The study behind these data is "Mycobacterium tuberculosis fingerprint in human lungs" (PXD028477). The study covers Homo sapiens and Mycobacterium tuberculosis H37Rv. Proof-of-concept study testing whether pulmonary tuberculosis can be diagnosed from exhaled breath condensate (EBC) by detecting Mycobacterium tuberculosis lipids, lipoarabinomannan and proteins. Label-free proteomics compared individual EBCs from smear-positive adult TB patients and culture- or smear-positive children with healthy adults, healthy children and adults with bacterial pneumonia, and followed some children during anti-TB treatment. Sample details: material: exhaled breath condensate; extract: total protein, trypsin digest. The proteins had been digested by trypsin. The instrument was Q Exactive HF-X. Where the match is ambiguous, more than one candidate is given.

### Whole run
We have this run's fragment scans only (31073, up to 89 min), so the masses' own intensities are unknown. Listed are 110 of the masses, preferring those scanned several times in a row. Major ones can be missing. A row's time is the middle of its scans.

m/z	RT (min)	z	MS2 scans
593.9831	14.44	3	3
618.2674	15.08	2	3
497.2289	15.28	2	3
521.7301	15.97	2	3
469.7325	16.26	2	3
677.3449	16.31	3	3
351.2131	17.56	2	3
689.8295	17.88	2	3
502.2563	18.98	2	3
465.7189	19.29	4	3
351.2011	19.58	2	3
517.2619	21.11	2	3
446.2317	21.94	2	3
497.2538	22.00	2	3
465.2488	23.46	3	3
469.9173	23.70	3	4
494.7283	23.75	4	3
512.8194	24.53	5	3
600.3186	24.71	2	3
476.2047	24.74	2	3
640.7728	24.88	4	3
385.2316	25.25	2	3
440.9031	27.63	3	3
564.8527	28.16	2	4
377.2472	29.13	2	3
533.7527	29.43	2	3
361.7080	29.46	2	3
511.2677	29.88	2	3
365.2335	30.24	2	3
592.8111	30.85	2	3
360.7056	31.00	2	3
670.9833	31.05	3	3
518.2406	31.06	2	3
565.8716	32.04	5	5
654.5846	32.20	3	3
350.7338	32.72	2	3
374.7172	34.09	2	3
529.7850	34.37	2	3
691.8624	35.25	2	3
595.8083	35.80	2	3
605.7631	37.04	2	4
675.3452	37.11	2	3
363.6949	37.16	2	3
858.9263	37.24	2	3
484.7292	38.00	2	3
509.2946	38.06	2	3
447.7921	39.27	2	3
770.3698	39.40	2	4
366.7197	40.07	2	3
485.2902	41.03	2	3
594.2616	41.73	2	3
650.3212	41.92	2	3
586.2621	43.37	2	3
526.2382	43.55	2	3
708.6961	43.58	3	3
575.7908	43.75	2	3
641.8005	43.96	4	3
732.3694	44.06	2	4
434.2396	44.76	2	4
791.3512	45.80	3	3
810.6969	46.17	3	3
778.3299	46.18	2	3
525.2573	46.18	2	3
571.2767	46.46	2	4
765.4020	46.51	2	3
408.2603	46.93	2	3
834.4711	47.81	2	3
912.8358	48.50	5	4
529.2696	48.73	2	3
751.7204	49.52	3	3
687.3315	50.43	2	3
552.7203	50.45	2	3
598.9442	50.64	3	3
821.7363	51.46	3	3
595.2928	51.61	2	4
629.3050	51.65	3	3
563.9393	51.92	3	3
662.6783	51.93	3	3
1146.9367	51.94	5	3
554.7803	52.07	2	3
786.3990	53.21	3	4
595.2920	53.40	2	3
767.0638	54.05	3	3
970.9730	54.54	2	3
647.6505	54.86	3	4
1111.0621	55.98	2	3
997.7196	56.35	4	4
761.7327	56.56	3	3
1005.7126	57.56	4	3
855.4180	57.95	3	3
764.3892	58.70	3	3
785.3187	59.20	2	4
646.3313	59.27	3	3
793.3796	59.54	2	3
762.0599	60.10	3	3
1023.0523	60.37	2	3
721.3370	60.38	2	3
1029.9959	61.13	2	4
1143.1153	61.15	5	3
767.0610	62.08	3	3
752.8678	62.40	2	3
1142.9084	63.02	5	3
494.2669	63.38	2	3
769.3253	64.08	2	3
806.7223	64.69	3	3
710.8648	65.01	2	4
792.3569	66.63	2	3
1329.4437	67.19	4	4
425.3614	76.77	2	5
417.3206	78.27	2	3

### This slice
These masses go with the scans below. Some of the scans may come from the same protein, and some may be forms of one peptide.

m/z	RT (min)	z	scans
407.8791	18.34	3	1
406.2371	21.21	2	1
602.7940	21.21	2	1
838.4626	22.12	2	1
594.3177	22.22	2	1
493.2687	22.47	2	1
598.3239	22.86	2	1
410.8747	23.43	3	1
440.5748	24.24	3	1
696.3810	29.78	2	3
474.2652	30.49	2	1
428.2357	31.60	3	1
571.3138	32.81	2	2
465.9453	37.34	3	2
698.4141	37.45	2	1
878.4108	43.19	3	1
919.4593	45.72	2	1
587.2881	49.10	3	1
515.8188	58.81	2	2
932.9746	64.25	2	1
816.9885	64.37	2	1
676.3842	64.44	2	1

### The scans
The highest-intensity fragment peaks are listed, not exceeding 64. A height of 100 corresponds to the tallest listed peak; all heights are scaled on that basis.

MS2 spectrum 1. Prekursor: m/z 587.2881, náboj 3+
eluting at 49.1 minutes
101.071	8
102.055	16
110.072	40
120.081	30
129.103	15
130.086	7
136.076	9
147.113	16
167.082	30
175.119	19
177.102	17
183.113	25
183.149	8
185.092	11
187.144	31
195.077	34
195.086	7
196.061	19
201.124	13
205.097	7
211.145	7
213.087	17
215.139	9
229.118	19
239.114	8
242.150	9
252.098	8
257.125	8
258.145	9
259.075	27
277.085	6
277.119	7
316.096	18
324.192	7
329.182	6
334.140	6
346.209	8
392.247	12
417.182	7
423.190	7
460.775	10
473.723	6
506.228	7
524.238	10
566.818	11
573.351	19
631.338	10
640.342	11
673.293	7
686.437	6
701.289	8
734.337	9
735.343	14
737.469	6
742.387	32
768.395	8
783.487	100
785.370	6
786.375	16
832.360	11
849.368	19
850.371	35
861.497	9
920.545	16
Peak identities: a1 102.055; immonium H 110.072; immonium F 120.081; y1 175.119; int. GF-CO 177.102; int. PL-CO 183.149; int. GF 205.097; int. PL 211.145; b2-CH4SO 213.087; int. TH 239.114; b2-H2O 259.075; b2 277.085; int. FE 277.119; b3-H2O 316.096; int. GFE 334.140; y6^2 392.247; y7^2 460.775; y9-H2O^2 566.818; y4 573.351; y10-H2O^2 631.338; y10^2 640.342; y5 686.437; y12^2 742.387; y6 783.487; y7 920.545
Top candidate: EM[Oxidation]GFEETHPLWIVR
How sure: confident

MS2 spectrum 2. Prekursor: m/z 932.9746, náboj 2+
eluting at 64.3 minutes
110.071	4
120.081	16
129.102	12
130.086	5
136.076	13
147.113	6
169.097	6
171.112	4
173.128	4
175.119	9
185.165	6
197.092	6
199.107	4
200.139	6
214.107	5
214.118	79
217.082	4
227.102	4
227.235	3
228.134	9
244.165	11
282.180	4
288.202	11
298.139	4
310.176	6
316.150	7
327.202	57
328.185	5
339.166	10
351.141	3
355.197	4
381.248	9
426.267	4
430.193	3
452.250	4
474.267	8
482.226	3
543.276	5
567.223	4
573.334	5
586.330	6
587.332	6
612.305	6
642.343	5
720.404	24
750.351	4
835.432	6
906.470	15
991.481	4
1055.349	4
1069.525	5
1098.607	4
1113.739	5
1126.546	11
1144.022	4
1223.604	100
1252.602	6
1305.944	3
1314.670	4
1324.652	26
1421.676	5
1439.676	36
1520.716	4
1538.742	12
Peak identities: immonium F 120.081; immonium Y 136.076; int. TP-CO 171.112; y1 175.119; b2-NH3 197.092; int. TP 199.107; int. NL-CO 200.139; b2 214.118; int. DT 217.082; int. NL 228.134; y2 288.202; int. VDT-H2O 298.139; b3-NH3 310.176; int. VDT 316.150; b3 327.202; int. LVD 328.185; b4 426.267; y4 474.267; y5 573.334; y11^2 612.305; b6 642.343; y6 720.404; y7 835.432; y8 906.470; y9 1069.525; y10 1126.546; y11 1223.604; y12 1324.652; y13-H2O 1421.676; y13 1439.676; y14 1538.742
Top candidate: VNLVDTPGYADFVGELR
How sure: confident

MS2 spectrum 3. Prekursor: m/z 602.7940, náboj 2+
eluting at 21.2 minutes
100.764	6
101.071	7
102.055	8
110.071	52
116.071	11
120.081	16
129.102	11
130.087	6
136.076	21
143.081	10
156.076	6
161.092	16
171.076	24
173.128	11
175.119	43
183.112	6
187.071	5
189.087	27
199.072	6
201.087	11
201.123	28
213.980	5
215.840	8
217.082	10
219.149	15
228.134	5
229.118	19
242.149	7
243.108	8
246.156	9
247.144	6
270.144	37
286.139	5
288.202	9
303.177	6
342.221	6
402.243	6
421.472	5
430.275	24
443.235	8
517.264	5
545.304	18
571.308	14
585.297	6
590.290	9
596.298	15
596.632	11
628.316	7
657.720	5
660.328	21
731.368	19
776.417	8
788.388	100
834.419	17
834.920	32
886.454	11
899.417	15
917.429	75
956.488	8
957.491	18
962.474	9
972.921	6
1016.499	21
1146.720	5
Peak identities: immonium E 102.055; a2 161.092; b2-H2O 171.076; int. TV-CO 173.128; y1 175.119; int. TV-H2O 183.112; int. EG 187.071; b2 189.087; int. TV 201.123; int. VE 229.118; y2 246.156; b3-H2O 270.144; int. VEG 286.139; y4 430.275; y5 545.304; y6 660.328; y7 731.368; y8 788.388; y9-H2O 899.417; y9 917.429; y10 1016.499
Top candidate: STVEGAN[Deamidated]DALAR
How sure: confident

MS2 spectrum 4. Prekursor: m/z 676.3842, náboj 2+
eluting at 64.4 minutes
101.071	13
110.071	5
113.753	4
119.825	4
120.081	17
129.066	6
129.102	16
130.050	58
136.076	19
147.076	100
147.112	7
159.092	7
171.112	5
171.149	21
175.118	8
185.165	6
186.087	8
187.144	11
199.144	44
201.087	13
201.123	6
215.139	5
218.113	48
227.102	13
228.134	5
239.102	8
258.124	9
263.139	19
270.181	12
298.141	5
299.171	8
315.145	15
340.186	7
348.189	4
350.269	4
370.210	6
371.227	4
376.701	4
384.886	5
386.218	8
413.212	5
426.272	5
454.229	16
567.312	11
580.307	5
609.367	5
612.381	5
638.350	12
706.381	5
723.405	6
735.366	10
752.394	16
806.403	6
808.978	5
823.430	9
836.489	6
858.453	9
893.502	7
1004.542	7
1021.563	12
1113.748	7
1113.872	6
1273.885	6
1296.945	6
Peak identities: immonium Q 101.071; y1-H2O 129.066; y1-NH3 130.050; y1 147.076; int. VA 171.112; a2 171.149; int. GQ 186.087; b2 199.144; y2-NH3 201.087; y2 218.113; int. PE 227.102; int. LN 228.134; b3 270.181; int. APE 298.141; int. LGQ 299.171; int. PEL 340.186; int. GQLA 370.210; int. NLGQ 413.212; int. PELN 454.229; int. PELNL 567.312; b6 609.367; b7-NH3 706.381; b7 723.405; b8 836.489; b9 893.502; b10-NH3 1004.542; b10 1021.563
Top candidate: VVAPELNLGQLAQ
How sure: confident

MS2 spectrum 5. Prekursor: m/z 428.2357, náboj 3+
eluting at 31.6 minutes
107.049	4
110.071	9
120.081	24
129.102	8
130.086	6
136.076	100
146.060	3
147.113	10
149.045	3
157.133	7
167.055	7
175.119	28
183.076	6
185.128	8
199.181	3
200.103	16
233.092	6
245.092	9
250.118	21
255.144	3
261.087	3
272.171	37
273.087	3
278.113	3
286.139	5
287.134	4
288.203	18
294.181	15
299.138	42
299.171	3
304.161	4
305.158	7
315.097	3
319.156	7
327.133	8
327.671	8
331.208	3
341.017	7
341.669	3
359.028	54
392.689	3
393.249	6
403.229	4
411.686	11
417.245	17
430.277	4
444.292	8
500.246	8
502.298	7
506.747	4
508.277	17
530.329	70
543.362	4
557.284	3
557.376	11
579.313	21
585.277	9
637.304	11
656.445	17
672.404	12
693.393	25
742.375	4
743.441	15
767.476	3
Peak identities: immonium H 110.071; a2 129.102; immonium Y 136.076; y1 175.119; y2 288.203; b7^2 341.669; y3 403.229; y4 502.298; a6 557.284; b6 585.277
Top candidate: GVHAGYPVVDIR
How sure: confident

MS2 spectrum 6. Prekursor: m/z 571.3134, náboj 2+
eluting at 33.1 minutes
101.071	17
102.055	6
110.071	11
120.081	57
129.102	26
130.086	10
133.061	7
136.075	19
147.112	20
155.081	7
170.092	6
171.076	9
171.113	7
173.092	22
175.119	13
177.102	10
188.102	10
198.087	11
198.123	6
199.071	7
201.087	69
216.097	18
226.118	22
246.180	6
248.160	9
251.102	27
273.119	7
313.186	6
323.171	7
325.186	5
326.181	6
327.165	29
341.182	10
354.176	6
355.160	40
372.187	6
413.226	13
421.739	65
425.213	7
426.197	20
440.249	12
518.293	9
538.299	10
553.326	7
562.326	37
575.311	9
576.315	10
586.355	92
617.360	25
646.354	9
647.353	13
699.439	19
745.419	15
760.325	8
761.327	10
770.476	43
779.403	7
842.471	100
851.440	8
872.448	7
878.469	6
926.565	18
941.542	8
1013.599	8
Peak identities: immonium Q 101.071; immonium E 102.055; a2 173.092; y1 175.119; b2 201.087; int. VPQ 325.186; y7-NH3^2 413.226; y7^2 421.739; y4 518.293; y5 617.360; y6 745.419; y7 842.471; y8 941.542
Top candidate: AEVPQVELTR
How sure: confident
Probable co-eluting peptide: QSGVALPGSVVK (2+, m/z 571.33): y1 147.112; b2 216.097; y2 246.180; b3 273.119; b4 372.187; y6 586.355; y7 699.439; y8 770.476; y10 926.565; y11 1013.599

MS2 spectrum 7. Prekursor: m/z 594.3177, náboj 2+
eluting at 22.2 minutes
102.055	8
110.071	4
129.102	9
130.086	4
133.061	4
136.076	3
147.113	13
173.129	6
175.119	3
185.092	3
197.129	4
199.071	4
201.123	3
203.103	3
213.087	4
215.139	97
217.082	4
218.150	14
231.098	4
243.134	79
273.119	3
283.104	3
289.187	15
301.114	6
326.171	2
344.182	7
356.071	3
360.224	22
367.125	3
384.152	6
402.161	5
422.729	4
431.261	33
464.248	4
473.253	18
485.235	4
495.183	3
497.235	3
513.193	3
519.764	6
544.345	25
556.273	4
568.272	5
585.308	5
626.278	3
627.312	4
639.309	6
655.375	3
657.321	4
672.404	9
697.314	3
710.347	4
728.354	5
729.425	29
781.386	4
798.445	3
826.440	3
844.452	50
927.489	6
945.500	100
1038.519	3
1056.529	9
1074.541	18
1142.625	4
Peak identities: immonium E 102.055; y1-H2O 129.102; y1-NH3 130.086; y1 147.113; int. TN[Deamidated]-H2O 199.071; y2-NH3 201.123; int. ET-CO 203.103; int. ET-H2O 213.087; a2 215.139; int. TN[Deamidated] 217.082; y2 218.150; int. ET 231.098; b2 243.134; y3 289.187; int. N[Deamidated]GQ 301.114; b3-H2O 326.171; b3 344.182; y4 360.224; int. TN[Deamidated]GQ 402.161; y9^2 422.729; y5 431.261; y10-H2O^2 464.248; y10^2 473.253; y6 544.345; precursor-H2O^2 585.308; b6-H2O 626.278; y7-NH3 655.375; y7 672.404; y8 729.425; y9 844.452; y10-H2O 927.489; y10 945.500; y11-H2O 1056.529; y11 1074.541
Top candidate: IETN[Deamidated]GQLAAAAK
How sure: confident

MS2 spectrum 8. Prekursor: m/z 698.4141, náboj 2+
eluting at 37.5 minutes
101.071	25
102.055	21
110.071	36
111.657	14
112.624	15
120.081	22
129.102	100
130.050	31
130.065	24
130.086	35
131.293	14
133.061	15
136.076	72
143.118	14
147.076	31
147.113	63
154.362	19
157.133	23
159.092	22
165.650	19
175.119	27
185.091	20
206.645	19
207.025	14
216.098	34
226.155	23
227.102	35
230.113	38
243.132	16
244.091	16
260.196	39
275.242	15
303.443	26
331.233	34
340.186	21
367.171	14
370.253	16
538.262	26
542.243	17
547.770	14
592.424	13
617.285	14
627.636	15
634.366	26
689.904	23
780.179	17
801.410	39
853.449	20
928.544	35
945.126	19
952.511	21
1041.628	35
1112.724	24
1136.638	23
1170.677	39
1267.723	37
Peak identities: immonium E 102.055; y1-H2O 129.102; y1-NH3 130.086; y1 147.113; b2 226.155; y2 260.196; y3 331.233; int. PEI 340.186; y12^2 634.366; precursor-NH3^2 689.904; b8 853.449; y9 928.544; b9 952.511; y10 1041.628; b11 1136.638; y11 1170.677; y12 1267.723
Top candidate: KPEIAEANVLALK
How sure: confident

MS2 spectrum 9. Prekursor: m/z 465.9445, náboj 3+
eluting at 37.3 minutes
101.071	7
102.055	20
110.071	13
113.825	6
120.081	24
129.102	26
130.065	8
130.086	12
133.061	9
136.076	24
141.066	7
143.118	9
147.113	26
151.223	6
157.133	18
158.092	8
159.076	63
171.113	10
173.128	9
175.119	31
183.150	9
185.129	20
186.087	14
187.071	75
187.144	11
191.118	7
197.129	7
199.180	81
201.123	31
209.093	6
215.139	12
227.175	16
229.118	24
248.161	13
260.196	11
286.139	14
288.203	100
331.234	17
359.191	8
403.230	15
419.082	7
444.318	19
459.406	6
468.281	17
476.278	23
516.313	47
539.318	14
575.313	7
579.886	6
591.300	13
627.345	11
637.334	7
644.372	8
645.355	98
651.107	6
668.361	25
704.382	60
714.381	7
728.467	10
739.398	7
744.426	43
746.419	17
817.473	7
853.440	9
Same neutral mass as scan 8, in a different charge state and at about the same time. The peaks in common include scan 8's b8, y1, y2 and y3.
Peak identities: immonium E 102.055; y1-H2O 129.102; y1-NH3 130.086; y1 147.113; y2 260.196; y3 331.234; y4 444.318; b4 468.281; b5 539.318; b6 668.361; y7 728.467; b7 739.398; b8 853.440
Top candidate: KPEIAEANVLALK
How sure: fairly confident
Probable co-eluting peptide: DAVELDLR (2+, m/z 465.75): y1 175.119; b2 187.071; b3 286.139; y2 288.203; y3 403.230; y4 516.313; y5 645.355; y6 744.426

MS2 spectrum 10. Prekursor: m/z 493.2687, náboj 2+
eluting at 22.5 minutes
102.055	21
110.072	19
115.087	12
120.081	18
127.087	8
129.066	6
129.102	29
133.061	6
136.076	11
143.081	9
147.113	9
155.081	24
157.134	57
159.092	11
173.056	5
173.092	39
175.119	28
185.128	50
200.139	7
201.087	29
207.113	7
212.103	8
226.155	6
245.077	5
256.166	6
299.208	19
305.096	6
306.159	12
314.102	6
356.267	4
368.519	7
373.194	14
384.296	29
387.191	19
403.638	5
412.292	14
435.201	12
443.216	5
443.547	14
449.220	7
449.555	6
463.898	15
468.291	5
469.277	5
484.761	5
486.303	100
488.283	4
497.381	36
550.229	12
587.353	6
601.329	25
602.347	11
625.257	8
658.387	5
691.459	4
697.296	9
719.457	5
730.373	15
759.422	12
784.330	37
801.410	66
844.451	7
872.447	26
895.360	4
Peak identities: immonium E 102.055; a2 157.134; y1 175.119; b2 185.128; b3 256.166; y4-H2O 468.291; y4-NH3 469.277; precursor-NH3^2 484.761; y4 486.303; y5 601.329; y6 730.373; y7 801.410; y8 872.447
Top candidate: LAAEDPTLR
How sure: confident
Probable co-eluting peptide: AESFDEMR (2+, m/z 492.71): b2 201.087; y2 306.159; y3 435.201; y4 550.229; y5 697.296; y6 784.330

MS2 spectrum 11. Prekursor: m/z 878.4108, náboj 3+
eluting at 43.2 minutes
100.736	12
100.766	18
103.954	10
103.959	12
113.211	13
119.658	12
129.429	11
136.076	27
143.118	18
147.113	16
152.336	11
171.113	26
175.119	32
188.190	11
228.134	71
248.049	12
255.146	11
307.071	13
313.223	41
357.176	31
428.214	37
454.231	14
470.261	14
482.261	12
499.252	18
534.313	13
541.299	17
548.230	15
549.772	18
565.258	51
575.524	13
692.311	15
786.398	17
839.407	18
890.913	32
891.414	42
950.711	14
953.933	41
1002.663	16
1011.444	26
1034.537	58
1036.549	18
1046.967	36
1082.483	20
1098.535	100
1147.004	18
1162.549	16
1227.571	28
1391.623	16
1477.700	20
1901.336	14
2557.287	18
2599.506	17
Peak identities: immonium Y 136.076; a2 143.118; b2 171.113; y1 175.119; b3 228.134; int. GGLE 357.176; b5 470.261; b6 541.299; y9^2 549.772; y6 786.398; y17^2 953.933; y18^2 1011.444; y9-CH4SO 1034.537; y19^2 1046.967; y20^2 1082.483; y9 1098.535; y21^2 1147.004; y10 1227.571
Top candidate: IGGLEAAN[Deamidated]GSGDISYEPTNHDLM[Oxidation]VR
How sure: confident

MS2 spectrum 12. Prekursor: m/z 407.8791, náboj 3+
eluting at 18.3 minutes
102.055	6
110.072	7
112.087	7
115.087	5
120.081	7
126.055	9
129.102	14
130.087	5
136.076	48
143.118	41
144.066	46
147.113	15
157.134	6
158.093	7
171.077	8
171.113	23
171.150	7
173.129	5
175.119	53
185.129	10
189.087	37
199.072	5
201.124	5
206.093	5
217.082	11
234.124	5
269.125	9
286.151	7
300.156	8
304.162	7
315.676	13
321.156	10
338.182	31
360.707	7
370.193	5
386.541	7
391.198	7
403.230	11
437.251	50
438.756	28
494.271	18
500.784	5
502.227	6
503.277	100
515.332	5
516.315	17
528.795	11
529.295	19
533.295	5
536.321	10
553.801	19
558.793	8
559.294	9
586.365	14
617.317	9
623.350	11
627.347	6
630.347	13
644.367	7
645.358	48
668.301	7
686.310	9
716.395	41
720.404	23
Peak identities: immonium E 102.055; immonium R-NH3 112.087; immonium Y 136.076; y1-NH3 158.093; y1 175.119; a2 189.087; b2-H2O 199.072; b2 217.082; int. ER 286.151; y2-NH3 321.156; y2 338.182; y6^2 360.707; y3 437.251; y7^2 438.756; y8-H2O^2 494.271; b4 502.227; y8^2 503.277; y4 536.321; y9^2 553.801; y5 623.350; b6-H2O 668.301; b6 686.310; y6 720.404
Top candidate: DTERPSVVYR
How sure: confident

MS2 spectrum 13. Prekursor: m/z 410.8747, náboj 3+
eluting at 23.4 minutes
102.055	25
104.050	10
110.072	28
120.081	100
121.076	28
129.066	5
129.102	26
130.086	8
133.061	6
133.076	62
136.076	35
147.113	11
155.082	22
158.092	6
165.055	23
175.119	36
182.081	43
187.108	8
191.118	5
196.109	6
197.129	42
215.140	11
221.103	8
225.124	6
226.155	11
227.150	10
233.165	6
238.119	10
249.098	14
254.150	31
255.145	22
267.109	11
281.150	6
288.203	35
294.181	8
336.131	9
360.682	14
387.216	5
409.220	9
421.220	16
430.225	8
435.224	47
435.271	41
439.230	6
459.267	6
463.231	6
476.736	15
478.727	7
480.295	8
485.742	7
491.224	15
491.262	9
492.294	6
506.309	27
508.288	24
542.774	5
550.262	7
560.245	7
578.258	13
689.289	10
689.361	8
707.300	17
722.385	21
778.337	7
Peak identities: a1 102.055; immonium H 110.072; immonium F 120.081; y1-NH3 158.092; y1 175.119; a2 215.140; b2-H2O 225.124; y2 288.203; y7-H2O^2 421.220; y7^2 430.225; y3 435.271; y8-H2O^2 485.742; b4-H2O 491.224; y4 506.309; y9-NH3^2 542.774; b5-H2O 578.258; b6-H2O 707.300; y6 722.385; b7-H2O 778.337
Top candidate: ELEHSEAFIR
How sure: confident

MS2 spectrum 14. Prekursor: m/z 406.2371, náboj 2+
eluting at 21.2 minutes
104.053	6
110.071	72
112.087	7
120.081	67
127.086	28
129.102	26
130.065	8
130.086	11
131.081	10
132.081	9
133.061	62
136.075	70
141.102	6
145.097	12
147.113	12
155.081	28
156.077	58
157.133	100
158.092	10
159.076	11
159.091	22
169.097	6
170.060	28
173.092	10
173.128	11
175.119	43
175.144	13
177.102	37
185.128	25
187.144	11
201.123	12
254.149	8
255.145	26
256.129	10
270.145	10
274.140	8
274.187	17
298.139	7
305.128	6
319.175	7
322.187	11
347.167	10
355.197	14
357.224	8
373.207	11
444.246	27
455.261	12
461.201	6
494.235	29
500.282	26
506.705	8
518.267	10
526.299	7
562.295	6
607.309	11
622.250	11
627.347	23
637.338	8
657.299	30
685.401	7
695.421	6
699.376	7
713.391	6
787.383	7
Peak identities: immonium H 110.071; y1 156.077; a2 157.133; b2 185.128; y2 255.145; int. TAT-H2O 256.129; int. TAT 274.140; int. TATV 373.207; y4 455.261; y5 526.299; y6 627.347
Top candidate: AITATVVH
How sure: confident

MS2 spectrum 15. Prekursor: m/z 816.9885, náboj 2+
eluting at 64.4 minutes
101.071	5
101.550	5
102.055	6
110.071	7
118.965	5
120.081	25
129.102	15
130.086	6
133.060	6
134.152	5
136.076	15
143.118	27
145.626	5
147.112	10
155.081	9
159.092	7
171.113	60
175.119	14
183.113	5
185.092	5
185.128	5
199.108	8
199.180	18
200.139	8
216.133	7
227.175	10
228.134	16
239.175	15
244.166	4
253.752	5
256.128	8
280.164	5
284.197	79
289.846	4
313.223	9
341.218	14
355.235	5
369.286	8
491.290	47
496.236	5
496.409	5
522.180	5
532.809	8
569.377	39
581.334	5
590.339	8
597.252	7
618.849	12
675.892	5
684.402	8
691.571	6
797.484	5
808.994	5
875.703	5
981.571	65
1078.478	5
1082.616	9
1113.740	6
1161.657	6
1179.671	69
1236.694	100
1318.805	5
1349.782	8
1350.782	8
Peak identities: a2 143.118; int. GP 155.081; b2 171.113; y1 175.119; int. PS 185.092; int. PT 199.108; int. LI-CO 199.180; int. LI 227.175; int. GPT 256.128; b3 284.197; y9^2 491.290; y10-H2O^2 532.809; y5 569.377; y11-H2O^2 581.334; y11^2 590.339; y12^2 618.849; y6 684.402; y7 797.484; y9 981.571; y10 1082.616; y11-H2O 1161.657; y11 1179.671; y12 1236.694; y13 1349.782; y13+i 1350.782
Top candidate: AVLIGPTPSLDAPLLR
How sure: confident

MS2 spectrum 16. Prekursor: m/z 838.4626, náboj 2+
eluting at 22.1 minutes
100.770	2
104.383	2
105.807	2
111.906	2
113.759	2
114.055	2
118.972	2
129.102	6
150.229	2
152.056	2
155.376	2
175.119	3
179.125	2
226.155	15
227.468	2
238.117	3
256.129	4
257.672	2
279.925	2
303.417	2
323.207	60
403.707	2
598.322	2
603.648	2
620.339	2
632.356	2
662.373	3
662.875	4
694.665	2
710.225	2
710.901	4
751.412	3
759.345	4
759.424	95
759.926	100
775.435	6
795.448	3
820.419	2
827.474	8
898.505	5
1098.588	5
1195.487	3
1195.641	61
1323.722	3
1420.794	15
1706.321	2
Peak identities: y1 175.119; int. PK 226.155; b3-H2O 238.117; b3 256.129; int. PPK 323.207; y11^2 598.322; int. PPKPAE 620.339; y12^2 662.373; y12^2+i 662.875; y13^2 710.901; y14^2 759.424; y14^2+i 759.926; y7 827.474; y8 898.505; y10 1098.588; y11 1195.641; y13 1420.794
Top candidate: SAPPKPAEAPVSLQQR
How sure: confident

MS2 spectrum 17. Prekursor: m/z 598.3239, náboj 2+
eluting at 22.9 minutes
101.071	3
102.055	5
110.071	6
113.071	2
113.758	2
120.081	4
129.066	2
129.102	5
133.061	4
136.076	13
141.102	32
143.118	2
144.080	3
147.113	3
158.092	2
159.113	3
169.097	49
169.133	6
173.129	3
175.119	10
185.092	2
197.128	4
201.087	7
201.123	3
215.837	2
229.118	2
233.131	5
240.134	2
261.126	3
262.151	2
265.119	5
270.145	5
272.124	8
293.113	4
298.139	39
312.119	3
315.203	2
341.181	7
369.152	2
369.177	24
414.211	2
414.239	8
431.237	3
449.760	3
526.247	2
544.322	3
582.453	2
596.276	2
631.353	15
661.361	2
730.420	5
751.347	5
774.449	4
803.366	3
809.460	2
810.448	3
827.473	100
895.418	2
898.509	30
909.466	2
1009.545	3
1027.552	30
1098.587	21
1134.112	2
Compared with scan 16, the neutral mass is about 480.28 Da lighter. Recurring here: that scan's y1, y7, y8 and y10.
Peak identities: immonium Q 101.071; immonium E 102.055; a2 141.102; y1-NH3 158.092; b2 169.097; int. PV-CO 169.133; int. SL-CO 173.129; y1 175.119; int. PV 197.128; int. AE 201.087; int. SL 201.123; a3 270.145; int. AEA 272.124; b3 298.139; a4 341.181; b4 369.177; y3-NH3 414.211; y7^2 414.239; y3 431.237; y8^2 449.760; y4 544.322; y5 631.353; y6 730.420; y7-H2O 809.460; y7-NH3 810.448; y7 827.473; y8 898.509; y9-H2O 1009.545; y9 1027.552; y10 1098.587
Top candidate: PAEAPVSLQQR
How sure: confident

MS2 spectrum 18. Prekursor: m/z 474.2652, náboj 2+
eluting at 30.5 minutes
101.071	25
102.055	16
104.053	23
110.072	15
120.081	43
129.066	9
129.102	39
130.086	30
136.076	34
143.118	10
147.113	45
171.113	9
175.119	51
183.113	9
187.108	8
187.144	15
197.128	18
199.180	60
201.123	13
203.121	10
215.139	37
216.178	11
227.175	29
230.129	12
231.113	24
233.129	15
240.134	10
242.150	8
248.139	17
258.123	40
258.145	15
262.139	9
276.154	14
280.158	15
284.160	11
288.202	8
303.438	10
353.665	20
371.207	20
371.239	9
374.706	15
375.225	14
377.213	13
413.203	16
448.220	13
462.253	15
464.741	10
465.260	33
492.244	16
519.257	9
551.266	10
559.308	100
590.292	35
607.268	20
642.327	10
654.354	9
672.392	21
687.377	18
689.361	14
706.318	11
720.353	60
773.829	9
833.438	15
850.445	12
Peak identities: a1 101.071; immonium E 102.055; immonium F 120.081; y1-H2O 129.102; y1-NH3 130.086; y1 147.113; a2 248.139; b2-H2O 258.123; y2-H2O 258.145; y2 276.154; y5^2 280.158; int. PSV 284.160; b3-H2O 371.207; y3 375.225; int. PSVE 413.203; y4 462.253; precursor-H2O^2 465.260; y5 559.308; b6-H2O 654.354; y6 672.392
Top candidate: QFIPSVEK
How sure: confident
Probable co-eluting peptide: GAMVAAWDK (2+, m/z 474.73): b2 129.066; y2 262.139; y3 448.220; y4 519.257; y5 590.292; y6 689.361

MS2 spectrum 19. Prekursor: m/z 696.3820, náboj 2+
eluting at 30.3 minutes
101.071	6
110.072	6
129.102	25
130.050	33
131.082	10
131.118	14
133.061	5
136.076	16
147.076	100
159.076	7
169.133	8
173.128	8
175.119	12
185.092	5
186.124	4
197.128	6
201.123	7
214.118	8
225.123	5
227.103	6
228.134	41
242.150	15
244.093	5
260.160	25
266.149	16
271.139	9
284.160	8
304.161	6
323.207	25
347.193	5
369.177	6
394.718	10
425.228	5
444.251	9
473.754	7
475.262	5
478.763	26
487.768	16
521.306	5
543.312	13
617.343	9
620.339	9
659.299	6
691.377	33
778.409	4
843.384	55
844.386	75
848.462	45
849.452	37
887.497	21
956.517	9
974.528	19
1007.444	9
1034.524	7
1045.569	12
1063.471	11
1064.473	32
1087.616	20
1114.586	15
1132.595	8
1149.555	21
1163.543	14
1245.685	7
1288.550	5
Peak identities: immonium Q 101.071; y1-NH3 130.050; a2 131.082; y1 147.076; b2 159.076; a3 228.134; y2-H2O 242.150; y2 260.160; int. APP 266.149; int. PVS 284.160; int. PPK 323.207; y3 347.193; int. PAEA 369.177; b9^2 425.228; b10^2 473.754; y5 543.312; y12^2 617.343; int. PPKPAE 620.339; b8 778.409; b9 849.452; b11 1045.569; b12-H2O 1114.586; b12 1132.595; b13 1245.685
Top candidate: SAPPKPAEAPVSLQ
How sure: confident

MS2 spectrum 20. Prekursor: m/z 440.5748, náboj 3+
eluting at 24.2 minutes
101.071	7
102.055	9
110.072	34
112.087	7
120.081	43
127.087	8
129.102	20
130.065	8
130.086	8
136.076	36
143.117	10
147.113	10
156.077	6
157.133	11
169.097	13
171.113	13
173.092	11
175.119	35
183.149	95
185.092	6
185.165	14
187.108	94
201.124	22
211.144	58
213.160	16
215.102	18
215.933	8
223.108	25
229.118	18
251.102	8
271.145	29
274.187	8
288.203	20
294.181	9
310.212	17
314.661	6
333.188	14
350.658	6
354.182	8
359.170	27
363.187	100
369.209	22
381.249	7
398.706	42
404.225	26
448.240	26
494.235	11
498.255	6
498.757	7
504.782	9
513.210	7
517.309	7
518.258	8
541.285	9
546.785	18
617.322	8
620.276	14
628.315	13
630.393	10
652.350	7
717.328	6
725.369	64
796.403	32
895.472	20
Peak identities: immonium H 110.072; immonium R-NH3 112.087; int. VA-CO 143.117; int. AP 169.097; int. VA 171.113; int. AT 173.092; y1 175.119; int. PL-CO 183.149; int. PS 185.092; int. LV-CO 185.165; a2 187.108; int. PL 211.144; int. LV 213.160; b2 215.102; y5^2 271.145; int. VPL 310.212; y6^2 314.661; y3 333.188; y7-H2O^2 354.182; y7^2 363.187; y11^3 369.209; int. PLVA 381.249; y8^2 398.706; y4 404.225; y9^2 448.240; int. PSHAT 494.235; y10^2 504.782; y5 541.285; y6 628.315; y7 725.369; y8 796.403; y9 895.472
Top candidate: DVPLVAPSHATGR
How sure: confident

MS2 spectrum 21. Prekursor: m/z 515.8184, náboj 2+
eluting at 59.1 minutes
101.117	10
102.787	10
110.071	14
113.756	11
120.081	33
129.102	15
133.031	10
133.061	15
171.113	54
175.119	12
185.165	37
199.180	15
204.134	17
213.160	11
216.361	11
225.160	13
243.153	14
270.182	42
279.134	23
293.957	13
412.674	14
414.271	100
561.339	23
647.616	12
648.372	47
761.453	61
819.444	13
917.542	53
Peak identities: immonium F 120.081; y1-H2O 129.102; b2 171.113; int. VL-CO 185.165; y2 204.134; int. VL 213.160; b3 270.182; y4 414.271; y5 561.339; y6 648.372; y7 761.453; y9 917.542
Top candidate: IGVLSFPLGK
How sure: confident

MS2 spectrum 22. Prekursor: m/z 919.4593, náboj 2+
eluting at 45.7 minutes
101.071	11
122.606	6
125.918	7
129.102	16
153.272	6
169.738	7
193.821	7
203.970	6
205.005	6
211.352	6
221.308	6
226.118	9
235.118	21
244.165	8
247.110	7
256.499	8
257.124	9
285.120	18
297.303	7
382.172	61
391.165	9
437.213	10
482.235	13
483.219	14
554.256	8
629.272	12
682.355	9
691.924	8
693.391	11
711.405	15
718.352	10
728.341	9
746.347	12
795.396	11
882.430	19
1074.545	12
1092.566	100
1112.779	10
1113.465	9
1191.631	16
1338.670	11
Peak identities: a2 101.071; int. PH 235.118; int. VM[Oxidation] 247.110; b3 257.124; y2 285.120; y3 382.172; int. GSVM[Oxidation] 391.165; b6-H2O 482.235; y4 483.219; y5 554.256; b7-H2O 629.272; b8-CH4SO 682.355; a8 718.352; b8-H2O 728.341; b8 746.347; y8 795.396; y9 882.430; y11 1092.566; y12 1191.631; y13 1338.670
Top candidate: AGQGSVM[Oxidation]VPISAGLATPHE
How sure: confident

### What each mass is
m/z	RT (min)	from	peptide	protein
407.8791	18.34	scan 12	DTERPSVVYR	hpf
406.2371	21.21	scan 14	AITATVVH	lipE
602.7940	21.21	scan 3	STVEGAN[Deamidated]DALAR	hns
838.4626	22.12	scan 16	SAPPKPAEAPVSLQQR	hns
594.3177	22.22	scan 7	IETN[Deamidated]GQLAAAAK	hns
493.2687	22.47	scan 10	LAAEDPTLR	MT0128 (or a close relative)
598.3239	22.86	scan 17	PAEAPVSLQQR	hns
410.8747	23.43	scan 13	ELEHSEAFIR	korA
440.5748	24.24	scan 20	DVPLVAPSHATGR	lipE
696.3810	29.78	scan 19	SAPPKPAEAPVSLQ	hns
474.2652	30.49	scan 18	QFIPSVEK	MT0128
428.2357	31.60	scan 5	GVHAGYPVVDIR	MT0128 (or a close relative)
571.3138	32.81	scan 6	AEVPQVELTR	MT0128 (or a close relative)
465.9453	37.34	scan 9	KPEIAEANVLALK	korA
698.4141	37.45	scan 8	KPEIAEANVLALK	korA
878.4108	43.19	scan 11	IGGLEAAN[Deamidated]GSGDISYEPTNHDLM[Oxidation]VR	korA
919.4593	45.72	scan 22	AGQGSVM[Oxidation]VPISAGLATPHE	lpqE
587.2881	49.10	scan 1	EM[Oxidation]GFEETHPLWIVR	Conserved protein (O53751)
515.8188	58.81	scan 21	IGVLSFPLGK	MT0128 (or a close relative)
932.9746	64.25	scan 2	VNLVDTPGYADFVGELR	MT0128 (or a close relative)
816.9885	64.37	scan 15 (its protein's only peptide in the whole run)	AVLIGPTPSLDAPLLR	ctpI (rests on one peptide)
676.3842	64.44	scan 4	VVAPELNLGQLAQ	korA

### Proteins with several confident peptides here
- Scans 2, 5, 6, 10, 18 and 21: 6 peptides of Elongation factor G-like protein (MT0128, P9WNM8, Mycobacterium tuberculosis). These scans cover residues 90-106, 374-383, 452-460, 558-565, 574-585 and 667-676 of its 714 residues. 5 of the peptides could also come from a close relative.
- Scans 3, 7, 16, 17 and 19: 5 peptides of Histone-like protein Rv3852 (hns, I6YHB0, Mycobacterium tuberculosis). These scans cover residues 54-81 and 89-100 of its 134 residues.
- Scans 4, 8, 9, 11 and 13: 4 peptides of 2-oxoglutarate oxidoreductase subunit KorA (korA, O53182, Mycobacterium tuberculosis). These scans cover residues 196-205, 211-223, 479-503 and 579-591 of its 653 residues.
- Scans 14 and 20: 2 peptides of Lipase LIPE (lipE, A0A655BGQ6, Mycobacterium tuberculosis). These scans cover residues 101-108 and 233-245 of its 415 residues.